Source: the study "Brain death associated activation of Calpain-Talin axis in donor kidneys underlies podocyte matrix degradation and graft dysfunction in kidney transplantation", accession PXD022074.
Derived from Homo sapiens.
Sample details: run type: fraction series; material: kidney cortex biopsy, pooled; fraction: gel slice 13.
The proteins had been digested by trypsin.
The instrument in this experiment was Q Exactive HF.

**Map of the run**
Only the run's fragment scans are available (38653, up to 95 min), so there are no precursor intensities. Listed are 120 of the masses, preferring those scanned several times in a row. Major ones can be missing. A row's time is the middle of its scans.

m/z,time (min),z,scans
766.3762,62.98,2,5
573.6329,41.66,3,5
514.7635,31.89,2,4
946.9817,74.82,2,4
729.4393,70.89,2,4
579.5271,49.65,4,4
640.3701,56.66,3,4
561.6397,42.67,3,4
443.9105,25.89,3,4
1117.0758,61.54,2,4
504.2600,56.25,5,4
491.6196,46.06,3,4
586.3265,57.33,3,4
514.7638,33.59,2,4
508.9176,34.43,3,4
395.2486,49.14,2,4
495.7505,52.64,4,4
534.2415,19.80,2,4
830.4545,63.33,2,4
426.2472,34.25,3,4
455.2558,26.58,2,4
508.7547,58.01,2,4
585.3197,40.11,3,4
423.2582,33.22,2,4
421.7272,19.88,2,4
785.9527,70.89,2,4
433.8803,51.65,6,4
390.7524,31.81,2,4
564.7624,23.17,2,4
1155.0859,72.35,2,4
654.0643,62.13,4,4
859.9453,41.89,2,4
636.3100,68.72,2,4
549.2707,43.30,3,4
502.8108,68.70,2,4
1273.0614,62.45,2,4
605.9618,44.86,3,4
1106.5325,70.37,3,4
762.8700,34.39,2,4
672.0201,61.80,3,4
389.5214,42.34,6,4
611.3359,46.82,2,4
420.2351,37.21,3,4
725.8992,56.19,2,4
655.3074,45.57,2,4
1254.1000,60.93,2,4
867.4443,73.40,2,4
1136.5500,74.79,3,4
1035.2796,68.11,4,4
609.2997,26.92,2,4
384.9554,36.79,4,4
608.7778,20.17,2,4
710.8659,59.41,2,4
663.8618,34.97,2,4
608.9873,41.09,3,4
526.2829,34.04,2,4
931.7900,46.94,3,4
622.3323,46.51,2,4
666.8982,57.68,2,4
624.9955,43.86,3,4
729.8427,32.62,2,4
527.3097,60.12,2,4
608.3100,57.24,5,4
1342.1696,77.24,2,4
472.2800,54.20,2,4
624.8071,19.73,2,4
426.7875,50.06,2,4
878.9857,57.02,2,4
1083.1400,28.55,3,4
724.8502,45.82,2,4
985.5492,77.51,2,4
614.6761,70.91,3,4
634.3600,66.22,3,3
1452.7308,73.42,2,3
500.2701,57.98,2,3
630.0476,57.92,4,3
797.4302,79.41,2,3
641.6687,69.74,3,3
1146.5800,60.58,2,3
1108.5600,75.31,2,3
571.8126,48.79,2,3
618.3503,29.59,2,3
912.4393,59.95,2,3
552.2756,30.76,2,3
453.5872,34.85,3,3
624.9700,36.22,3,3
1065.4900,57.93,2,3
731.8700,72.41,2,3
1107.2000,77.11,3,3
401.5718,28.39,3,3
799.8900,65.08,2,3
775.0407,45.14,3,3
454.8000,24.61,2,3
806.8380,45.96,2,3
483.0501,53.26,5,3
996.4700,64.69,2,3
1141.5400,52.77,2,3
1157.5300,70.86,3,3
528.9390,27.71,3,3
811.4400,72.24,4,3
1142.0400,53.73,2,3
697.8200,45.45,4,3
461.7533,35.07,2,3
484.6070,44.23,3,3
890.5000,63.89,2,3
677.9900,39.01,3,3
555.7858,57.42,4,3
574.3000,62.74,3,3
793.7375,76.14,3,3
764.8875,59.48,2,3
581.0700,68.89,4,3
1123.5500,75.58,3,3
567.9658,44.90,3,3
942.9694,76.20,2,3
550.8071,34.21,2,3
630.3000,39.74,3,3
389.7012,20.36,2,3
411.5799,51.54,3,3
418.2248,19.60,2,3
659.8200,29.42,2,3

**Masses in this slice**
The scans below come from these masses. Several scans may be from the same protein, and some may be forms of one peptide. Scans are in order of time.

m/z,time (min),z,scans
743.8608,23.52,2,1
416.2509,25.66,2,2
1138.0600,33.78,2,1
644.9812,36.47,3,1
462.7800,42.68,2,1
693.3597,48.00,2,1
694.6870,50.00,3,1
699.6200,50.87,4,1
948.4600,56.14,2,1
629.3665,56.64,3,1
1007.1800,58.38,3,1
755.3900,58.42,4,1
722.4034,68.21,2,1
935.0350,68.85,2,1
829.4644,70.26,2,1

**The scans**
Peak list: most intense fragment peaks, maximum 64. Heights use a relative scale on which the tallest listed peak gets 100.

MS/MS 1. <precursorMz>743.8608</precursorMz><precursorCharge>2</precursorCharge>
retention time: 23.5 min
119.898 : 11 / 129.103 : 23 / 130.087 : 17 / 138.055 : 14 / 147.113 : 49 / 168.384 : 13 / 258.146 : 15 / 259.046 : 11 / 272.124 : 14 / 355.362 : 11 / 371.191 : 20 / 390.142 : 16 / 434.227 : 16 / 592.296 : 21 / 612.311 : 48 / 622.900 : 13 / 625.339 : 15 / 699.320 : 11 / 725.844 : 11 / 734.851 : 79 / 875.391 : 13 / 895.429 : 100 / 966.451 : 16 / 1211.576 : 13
Peptide matches: {"(ac)-GGARVEPADASGTEK": "30%", "other": "70%"}
Marked peaks: 147.113 y1 | 434.227 y4 | 592.296 y6 | 612.311 b6 | 895.429 b9 | 1211.576 b13 | 129.103 y1-H2O | 130.087 y1-NH3 | 258.146 y2-H2O | 734.851 prec-H2O^2

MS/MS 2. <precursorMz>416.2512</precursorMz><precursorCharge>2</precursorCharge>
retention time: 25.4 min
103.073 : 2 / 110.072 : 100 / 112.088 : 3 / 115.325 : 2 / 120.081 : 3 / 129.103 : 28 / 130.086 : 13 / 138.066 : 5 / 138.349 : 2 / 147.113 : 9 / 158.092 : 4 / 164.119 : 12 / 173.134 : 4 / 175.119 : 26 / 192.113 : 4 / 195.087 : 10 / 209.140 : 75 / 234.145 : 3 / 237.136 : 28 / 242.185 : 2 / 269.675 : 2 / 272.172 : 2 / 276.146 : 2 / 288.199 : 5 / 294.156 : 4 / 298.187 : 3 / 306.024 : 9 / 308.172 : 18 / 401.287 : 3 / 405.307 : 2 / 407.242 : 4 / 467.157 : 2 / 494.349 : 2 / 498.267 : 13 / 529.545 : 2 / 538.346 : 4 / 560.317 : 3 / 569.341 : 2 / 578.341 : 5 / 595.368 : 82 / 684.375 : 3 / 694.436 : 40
Peptide matches: {"HVGHLLR": "99%"}
Marked peaks: 175.119 y1 | 288.199 y2 | 401.287 y3 | 538.346 y4 | 269.675 y4^2 | 595.368 y5 | 298.187 y5^2 | 694.436 y6 | 237.136 b2 | 294.156 b3 | 158.092 y1-NH3 | 578.341 y5-NH3 | 276.146 b3-H2O | 209.140 a2 | 407.242 prec-H2O^2 | 195.087 internal GH | 308.172 internal GHL | 110.072 immonium H | 112.088 immonium R-NH3

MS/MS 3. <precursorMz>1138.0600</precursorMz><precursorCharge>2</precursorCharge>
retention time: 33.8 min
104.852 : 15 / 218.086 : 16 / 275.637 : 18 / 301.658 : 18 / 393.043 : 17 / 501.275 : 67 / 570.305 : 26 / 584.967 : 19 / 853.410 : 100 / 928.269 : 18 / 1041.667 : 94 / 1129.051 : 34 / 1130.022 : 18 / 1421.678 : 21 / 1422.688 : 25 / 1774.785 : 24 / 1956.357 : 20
Peptide matches: {"GGARVEPADASGTEKAFEPATGR via the M+1 peak": "60%", "other": "40%"}
Marked peaks: 501.275 y5 | 1421.678 y14 | 570.305 b6 | 853.410 b9 | 1129.051 prec-NH3^2 | 1422.688 y14 iso1

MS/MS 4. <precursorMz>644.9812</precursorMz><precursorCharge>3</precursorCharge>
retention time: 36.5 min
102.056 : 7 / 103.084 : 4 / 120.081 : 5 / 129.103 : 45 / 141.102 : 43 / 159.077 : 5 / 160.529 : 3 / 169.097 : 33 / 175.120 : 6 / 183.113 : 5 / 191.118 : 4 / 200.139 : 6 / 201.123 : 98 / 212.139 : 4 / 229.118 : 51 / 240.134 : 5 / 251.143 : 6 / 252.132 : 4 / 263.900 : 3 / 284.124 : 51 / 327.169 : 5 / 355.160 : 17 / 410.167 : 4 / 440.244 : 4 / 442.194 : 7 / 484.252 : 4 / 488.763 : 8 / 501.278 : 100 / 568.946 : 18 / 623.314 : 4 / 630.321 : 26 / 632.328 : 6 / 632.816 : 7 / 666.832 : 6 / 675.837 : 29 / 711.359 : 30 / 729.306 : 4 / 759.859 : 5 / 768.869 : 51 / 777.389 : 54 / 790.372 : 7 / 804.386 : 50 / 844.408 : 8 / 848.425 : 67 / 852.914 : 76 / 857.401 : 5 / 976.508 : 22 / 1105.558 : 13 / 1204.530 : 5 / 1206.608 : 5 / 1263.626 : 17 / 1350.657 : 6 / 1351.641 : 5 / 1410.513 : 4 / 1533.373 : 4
Peptide matches: {"VEPADASGTEKAFEPATGR": "99%"}
Marked peaks: 175.120 y1 | 501.278 y5 | 251.143 y5^2 | 630.321 y6 | 777.389 y7 | 848.425 y8 | 488.763 y9^2 | 1105.558 y10 | 1206.608 y11 | 1263.626 y12 | 632.328 y12^2 | 1350.657 y13 | 675.837 y13^2 | 711.359 y14^2 | 768.869 y15^2 | 804.386 y16^2 | 852.914 y17^2 | 568.946 y17^3 | 229.118 b2 | 484.252 y5-NH3 | 623.314 y12-H2O^2 | 666.832 y13-H2O^2 | 759.859 y15-H2O^2 | 844.408 y17-NH3^2 | 201.123 a2 | 141.102 internal PA-CO | 159.077 internal AS | 169.097 internal PA | 200.139 internal KA | 284.124 internal PAD | 327.169 internal PATG | 355.160 internal PADA | 442.194 internal PADAS | 102.056 immonium E | 120.081 immonium F

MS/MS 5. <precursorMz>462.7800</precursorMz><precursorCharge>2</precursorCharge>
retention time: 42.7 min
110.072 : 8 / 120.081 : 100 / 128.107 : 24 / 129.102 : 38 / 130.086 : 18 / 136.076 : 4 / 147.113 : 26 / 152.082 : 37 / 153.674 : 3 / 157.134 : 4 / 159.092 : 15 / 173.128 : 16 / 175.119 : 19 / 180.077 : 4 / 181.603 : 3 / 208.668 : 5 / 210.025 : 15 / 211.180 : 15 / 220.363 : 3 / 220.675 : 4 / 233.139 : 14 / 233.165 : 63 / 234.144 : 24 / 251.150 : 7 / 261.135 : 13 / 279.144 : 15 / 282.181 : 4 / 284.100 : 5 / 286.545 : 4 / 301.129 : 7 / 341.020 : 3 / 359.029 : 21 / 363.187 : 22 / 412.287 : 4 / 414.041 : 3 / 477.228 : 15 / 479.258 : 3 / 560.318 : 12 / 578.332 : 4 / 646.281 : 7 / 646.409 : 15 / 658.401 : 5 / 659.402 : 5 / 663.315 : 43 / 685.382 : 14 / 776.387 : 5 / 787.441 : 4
Peptide matches: {"(ac)-HVLSVLSK": "90%"}
Marked peaks: 147.113 y1 | 234.144 y2 | 646.409 y6 | 180.077 b1 | 279.144 b2 | 479.258 b4 | 578.332 b5 | 129.102 y1-H2O | 130.086 y1-NH3 | 261.135 b2-H2O | 560.318 b5-H2O | 152.082 a1 | 251.150 a2 | 110.072 immonium H

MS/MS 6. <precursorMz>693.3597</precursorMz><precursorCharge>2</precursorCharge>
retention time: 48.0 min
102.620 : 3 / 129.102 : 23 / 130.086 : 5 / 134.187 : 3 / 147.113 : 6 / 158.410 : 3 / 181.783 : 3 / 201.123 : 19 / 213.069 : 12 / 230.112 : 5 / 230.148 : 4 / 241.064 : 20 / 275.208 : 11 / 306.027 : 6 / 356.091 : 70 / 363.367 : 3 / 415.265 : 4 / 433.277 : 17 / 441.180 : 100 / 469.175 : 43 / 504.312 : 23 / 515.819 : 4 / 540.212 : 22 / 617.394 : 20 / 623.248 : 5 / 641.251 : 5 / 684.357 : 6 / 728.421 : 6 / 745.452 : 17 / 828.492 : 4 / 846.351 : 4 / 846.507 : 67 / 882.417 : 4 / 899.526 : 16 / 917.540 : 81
Peptide matches: {"C(pyrocam)PDIATQLAGTKK": "75%", "other": "25%"}
Marked peaks: 147.113 y1 | 275.208 y2 | 433.277 y4 | 504.312 y5 | 617.394 y6 | 745.452 y7 | 846.507 y8 | 917.540 y9 | 515.819 y10^2 | 241.064 b2 | 356.091 b3 | 469.175 b4 | 540.212 b5 | 641.251 b6 | 129.102 y1-H2O | 130.086 y1-NH3 | 415.265 y4-H2O | 728.421 y7-NH3 | 828.492 y8-H2O | 899.526 y9-H2O | 623.248 b6-H2O | 213.069 a2 | 441.180 a4 | 684.357 prec-H2O^2 | 230.112 internal TQ | 230.148 internal TK

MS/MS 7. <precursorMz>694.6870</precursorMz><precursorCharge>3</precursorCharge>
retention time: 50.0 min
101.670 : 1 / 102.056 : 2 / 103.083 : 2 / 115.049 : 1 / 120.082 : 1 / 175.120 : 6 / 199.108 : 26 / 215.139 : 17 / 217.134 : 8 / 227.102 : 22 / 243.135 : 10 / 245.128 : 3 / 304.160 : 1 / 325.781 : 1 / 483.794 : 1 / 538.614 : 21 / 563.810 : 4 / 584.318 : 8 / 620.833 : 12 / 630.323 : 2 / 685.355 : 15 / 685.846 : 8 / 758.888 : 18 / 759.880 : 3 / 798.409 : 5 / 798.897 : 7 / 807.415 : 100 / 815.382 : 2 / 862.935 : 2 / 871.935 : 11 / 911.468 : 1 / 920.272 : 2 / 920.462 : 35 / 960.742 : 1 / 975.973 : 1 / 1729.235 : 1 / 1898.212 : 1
Peptide matches: {"IEPEPFENC(cam)LLRPGSPAR": "99%"}
Marked peaks: 175.120 y1 | 584.318 y6 | 483.794 y9^2 | 563.810 y10^2 | 620.833 y11^2 | 685.355 y12^2 | 758.888 y13^2 | 807.415 y14^2 | 871.935 y15^2 | 920.462 y16^2 | 243.135 b2 | 798.897 y14-NH3^2 | 862.935 y15-H2O^2 | 911.468 y16-H2O^2 | 975.973 y17-H2O^2 | 215.139 a2 | 199.108 internal EP-CO | 217.134 internal PF-CO | 227.102 internal EP | 245.128 internal PF | 102.056 immonium E | 120.082 immonium F

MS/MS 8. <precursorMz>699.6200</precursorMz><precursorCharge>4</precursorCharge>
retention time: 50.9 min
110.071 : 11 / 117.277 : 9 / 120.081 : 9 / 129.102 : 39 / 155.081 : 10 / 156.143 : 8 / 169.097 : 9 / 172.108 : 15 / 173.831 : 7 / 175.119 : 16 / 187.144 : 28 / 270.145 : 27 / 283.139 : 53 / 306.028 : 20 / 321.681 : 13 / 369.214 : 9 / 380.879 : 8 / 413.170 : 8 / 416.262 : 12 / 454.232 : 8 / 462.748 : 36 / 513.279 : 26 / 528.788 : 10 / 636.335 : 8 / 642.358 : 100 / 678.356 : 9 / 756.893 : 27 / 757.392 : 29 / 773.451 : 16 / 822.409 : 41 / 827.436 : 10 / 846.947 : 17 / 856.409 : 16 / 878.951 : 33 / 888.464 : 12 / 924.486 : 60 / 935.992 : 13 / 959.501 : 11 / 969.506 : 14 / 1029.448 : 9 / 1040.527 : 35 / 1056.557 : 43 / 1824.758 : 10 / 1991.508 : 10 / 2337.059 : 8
Peptide matches: {"KVQQELSRPGM(ox)LEMLLPGQPEAVAR via the M+2 peak": "75%", "KVQQELSRP(ox)GMLEMLLPGQPEAVAR via the M+2 peak": "5%", "other": "20%"}
The doubt is over which residue is modified.
Marked peaks, taking the likeliest candidate: 175.119 y1 | 416.262 y4 | 642.358 y6 | 321.681 y6^2 | 827.436 y8 | 924.486 y9 | 462.748 y9^2 | 756.893 b13^2 | 822.409 b14^2 | 878.951 b15^2 | 454.232 y9-NH3^2 | 283.139 internal PGQ | 757.392 b13^2 iso1

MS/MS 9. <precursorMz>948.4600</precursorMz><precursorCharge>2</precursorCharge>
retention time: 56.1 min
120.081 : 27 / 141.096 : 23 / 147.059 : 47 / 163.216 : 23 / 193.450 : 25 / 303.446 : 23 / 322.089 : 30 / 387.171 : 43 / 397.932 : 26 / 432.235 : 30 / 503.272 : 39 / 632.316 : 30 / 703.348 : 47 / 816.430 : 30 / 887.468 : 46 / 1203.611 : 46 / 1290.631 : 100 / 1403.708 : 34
Peptide matches: {"TFEDISEKGSLDQDRR": "60%", "other": "40%"}
Marked peaks: 1203.611 y10 | 1290.631 y11 | 1403.708 y12 | 120.081 immonium F

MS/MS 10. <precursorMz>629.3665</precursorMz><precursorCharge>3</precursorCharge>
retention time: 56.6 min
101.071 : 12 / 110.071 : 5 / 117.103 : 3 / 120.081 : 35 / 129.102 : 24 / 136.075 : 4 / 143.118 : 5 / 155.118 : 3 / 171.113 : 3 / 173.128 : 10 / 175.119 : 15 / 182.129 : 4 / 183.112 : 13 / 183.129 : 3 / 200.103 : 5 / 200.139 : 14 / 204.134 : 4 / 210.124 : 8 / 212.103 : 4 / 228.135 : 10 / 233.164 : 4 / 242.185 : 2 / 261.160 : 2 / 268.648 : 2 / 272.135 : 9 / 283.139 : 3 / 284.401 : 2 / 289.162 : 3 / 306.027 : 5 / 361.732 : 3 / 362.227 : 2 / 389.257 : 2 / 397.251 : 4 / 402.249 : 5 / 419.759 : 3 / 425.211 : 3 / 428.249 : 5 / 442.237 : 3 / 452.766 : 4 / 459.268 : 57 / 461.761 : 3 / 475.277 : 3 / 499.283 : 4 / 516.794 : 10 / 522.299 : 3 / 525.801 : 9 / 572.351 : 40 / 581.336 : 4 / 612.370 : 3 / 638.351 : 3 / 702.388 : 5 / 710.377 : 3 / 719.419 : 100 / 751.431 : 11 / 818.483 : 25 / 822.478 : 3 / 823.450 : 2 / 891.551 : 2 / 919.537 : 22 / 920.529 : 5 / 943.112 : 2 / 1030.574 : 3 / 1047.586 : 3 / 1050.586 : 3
Peptide matches: {"QVLKEGIAQTVFLGLNR": "99%"}
Marked peaks: 175.119 y1 | 289.162 y2 | 402.249 y3 | 459.268 y4 | 572.351 y5 | 719.419 y6 | 818.483 y7 | 919.537 y8 | 1047.586 y9 | 228.135 b2 | 272.135 y2-NH3 | 442.237 y4-NH3 | 702.388 y6-NH3 | 1030.574 y9-NH3 | 210.124 b2-H2O | 581.336 b5-NH3 | 638.351 b6-NH3 | 751.431 b7-NH3 | 822.478 b8-NH3 | 475.277 b9-H2O^2 | 1050.586 b10-H2O | 525.801 b10-H2O^2 | 101.071 a1 | 200.139 a2 | 143.118 internal GI-CO | 171.113 internal GI | 200.103 internal AQ | 233.164 internal FL-CO | 242.185 internal LK | 261.160 internal FL | 428.249 internal LKEG | 120.081 immonium F

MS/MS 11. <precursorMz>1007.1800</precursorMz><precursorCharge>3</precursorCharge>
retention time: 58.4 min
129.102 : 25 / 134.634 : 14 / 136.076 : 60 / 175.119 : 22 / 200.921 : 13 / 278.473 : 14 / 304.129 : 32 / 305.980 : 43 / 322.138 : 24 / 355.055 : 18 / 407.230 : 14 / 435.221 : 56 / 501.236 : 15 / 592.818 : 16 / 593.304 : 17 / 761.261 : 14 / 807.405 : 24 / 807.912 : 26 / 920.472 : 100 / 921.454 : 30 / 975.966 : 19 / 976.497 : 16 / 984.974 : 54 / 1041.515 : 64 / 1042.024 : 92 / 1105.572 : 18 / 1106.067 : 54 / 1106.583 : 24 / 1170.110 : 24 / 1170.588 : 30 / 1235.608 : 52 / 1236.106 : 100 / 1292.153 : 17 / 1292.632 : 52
Peptide matches: {"ASYILMEKIEPEPFENC(cam)LLRPGSPAR via the M+2 peak": "90%"}
Marked peaks: 175.119 y1 | 807.405 y14^2 | 920.472 y16^2 | 984.974 y17^2 | 1041.515 y18^2 | 1105.572 y19^2 | 1170.110 y20^2 | 1235.608 y21^2 | 1292.153 y22^2 | 322.138 b3 | 435.221 b4 | 975.966 y17-H2O^2 | 304.129 b3-H2O | 407.230 a4 | 136.076 immonium Y | 807.912 y14^2 iso1 | 1042.024 y18^2 iso1 | 1106.067 y19^2 iso1 | 1236.106 y21^2 iso1

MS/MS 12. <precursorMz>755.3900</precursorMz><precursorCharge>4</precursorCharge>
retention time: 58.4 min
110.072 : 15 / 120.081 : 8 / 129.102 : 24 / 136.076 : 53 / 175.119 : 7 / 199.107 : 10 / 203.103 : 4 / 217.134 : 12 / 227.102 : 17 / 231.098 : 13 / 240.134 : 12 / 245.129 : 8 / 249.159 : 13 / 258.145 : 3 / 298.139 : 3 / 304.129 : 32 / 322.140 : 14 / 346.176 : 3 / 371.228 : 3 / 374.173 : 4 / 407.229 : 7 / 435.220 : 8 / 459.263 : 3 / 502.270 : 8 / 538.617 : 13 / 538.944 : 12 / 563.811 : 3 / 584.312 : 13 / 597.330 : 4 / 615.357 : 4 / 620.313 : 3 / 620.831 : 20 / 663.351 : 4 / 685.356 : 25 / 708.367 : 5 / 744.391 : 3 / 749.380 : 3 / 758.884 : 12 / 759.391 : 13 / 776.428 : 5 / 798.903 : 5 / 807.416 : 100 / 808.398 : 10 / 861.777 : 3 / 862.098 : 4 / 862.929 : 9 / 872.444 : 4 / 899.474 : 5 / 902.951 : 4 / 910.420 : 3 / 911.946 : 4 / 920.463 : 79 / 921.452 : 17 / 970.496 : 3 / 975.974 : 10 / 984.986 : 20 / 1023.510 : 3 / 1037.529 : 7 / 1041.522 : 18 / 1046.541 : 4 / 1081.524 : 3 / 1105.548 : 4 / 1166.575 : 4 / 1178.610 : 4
Peptide matches: {"ASYILMEKIEPEPFENC(cam)LLRPGSPAR via the M+1 peak": "99%"}
Marked peaks: 175.119 y1 | 584.312 y6 | 563.811 y10^2 | 620.831 y11^2 | 685.356 y12^2 | 758.884 y13^2 | 807.416 y14^2 | 538.617 y14^3 | 920.463 y16^2 | 984.986 y17^2 | 1041.522 y18^2 | 861.777 y22^3 | 899.474 y23^3 | 322.140 b3 | 435.220 b4 | 808.398 b7 | 1178.610 b10 | 798.903 y14-NH3^2 | 862.929 y15-H2O^2 | 911.946 y16-NH3^2 | 975.974 y17-H2O^2 | 304.129 b3-H2O | 407.229 a4 | 199.107 internal EP-CO | 217.134 internal PF-CO | 227.102 internal EP | 240.134 internal EK-H2O | 245.129 internal PF | 258.145 internal EK | 371.228 internal EKI | 374.173 internal LME | 502.270 internal LMEK | 120.081 immonium F | 136.076 immonium Y | 759.391 y13^2 iso1

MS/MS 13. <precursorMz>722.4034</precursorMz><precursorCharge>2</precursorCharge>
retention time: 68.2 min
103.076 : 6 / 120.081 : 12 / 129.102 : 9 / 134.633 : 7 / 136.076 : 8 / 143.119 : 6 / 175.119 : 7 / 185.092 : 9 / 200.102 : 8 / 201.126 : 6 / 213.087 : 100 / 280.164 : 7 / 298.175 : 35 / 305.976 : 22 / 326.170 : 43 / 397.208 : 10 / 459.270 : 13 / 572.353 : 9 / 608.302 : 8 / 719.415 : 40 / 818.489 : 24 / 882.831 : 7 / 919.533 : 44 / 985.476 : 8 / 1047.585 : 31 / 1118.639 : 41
Relative to scan 10, this peptide measures about 442.29 Da lighter. Recurring here: that scan's y1, y4, y5, y6, y7, y8 and y9.
Peptide matches: {"(+26)-EGIAQTVFLGLNR": "90%"}
Marked peaks: 175.119 y1 | 459.270 y4 | 572.353 y5 | 719.415 y6 | 818.489 y7 | 919.533 y8 | 1047.585 y9 | 1118.639 y10 | 213.087 b2 | 326.170 b3 | 397.208 b4 | 608.302 b6-H2O | 185.092 a2 | 298.175 a3 | 200.102 internal AQ | 120.081 immonium F

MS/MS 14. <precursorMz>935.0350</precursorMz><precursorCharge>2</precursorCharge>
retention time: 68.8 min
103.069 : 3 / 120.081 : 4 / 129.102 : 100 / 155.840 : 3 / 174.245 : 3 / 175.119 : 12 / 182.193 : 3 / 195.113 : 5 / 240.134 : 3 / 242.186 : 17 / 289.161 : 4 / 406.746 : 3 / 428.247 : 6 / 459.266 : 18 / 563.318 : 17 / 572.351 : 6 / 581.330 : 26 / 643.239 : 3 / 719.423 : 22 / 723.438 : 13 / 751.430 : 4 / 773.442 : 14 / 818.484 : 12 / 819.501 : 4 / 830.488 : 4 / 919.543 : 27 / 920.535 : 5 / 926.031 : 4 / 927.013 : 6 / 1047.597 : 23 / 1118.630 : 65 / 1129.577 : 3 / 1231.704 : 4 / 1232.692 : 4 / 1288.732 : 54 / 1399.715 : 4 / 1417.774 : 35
Compared with scan 10, the neutral mass is about 17.02 Da lighter. Shared peaks include that scan's y1, y2, y4, y5, y6, y7, y8 and y9.
Peptide matches: {"(pyro)-QVLKEGIAQTVFLGLNR": "99%"}
Marked peaks: 175.119 y1 | 289.161 y2 | 459.266 y4 | 572.351 y5 | 719.423 y6 | 818.484 y7 | 919.543 y8 | 1047.597 y9 | 1118.630 y10 | 1231.704 y11 | 1288.732 y12 | 1417.774 y13 | 773.442 y14^2 | 581.330 b5 | 751.430 b7 | 563.318 b5-H2O | 723.438 a7 | 926.031 prec-H2O^2 | 242.186 internal LK | 428.247 internal LKEG | 120.081 immonium F

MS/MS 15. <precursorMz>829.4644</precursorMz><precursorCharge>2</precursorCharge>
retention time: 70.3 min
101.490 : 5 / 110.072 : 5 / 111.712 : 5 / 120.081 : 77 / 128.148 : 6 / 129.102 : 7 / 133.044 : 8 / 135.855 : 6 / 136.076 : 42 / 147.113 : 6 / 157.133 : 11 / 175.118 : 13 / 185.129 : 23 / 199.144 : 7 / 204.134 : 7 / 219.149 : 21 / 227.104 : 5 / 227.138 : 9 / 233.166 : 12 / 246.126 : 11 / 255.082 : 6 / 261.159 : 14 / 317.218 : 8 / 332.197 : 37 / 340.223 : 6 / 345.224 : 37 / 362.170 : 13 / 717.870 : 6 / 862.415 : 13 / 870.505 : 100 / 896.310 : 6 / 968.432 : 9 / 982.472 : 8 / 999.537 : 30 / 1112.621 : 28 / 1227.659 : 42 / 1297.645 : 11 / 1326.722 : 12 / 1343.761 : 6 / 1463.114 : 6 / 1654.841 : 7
Peptide matches: {"ALFVDLEPTVIDGIR": "99%"}
Marked peaks: 175.118 y1 | 345.224 y3 | 870.505 y8 | 999.537 y9 | 1112.621 y10 | 1227.659 y11 | 1326.722 y12 | 185.129 b2 | 332.197 b3 | 157.133 a2 | 227.104 internal EP | 233.166 internal LF-CO | 261.159 internal LF | 362.170 internal FVD | 120.081 immonium F

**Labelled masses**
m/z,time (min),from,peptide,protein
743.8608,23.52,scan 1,(ac)-GGARVEPADASGTEK (only a guess),"ALDH9A1, if the peptide is right"
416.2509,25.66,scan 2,HVGHLLR,GSS
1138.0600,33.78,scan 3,GGARVEPADASGTEKAFEPATGR via the M+1 peak (uncertain),"ALDH9A1, if the peptide is right"
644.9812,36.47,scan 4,VEPADASGTEKAFEPATGR,ALDH9A1
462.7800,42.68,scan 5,(ac)-HVLSVLSK,GSS
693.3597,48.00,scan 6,C(pyrocam)PDIATQLAGTKK (uncertain),"GSS, if the peptide is right"
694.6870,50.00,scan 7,IEPEPFENC(cam)LLRPGSPAR,GSS
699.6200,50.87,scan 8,KVQQELSRPGM(ox)LEMLLPGQPEAVAR via the M+2 peak (site uncertain),GSS
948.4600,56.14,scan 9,TFEDISEKGSLDQDRR (uncertain),"GSS, if the peptide is right"
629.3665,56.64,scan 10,QVLKEGIAQTVFLGLNR,GSS
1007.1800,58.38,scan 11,ASYILMEKIEPEPFENC(cam)LLRPGSPAR via the M+2 peak,GSS
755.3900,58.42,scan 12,ASYILMEKIEPEPFENC(cam)LLRPGSPAR via the M+1 peak,GSS
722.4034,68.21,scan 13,(+26)-EGIAQTVFLGLNR,GSS
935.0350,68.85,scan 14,(pyro)-QVLKEGIAQTVFLGLNR,GSS
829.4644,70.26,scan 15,ALFVDLEPTVIDGIR,TUBAL3

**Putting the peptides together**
- Scans 2, 5, 7, 8, 10, 11, 12, 13 and 14: 7 peptides of Glutathione synthetase (GSS, P48637). These scans cover residues 109-125, 165-172, 306-330, 393-418 and 444-450 of its 474 residues. Scans 6 and 9 may belong here too.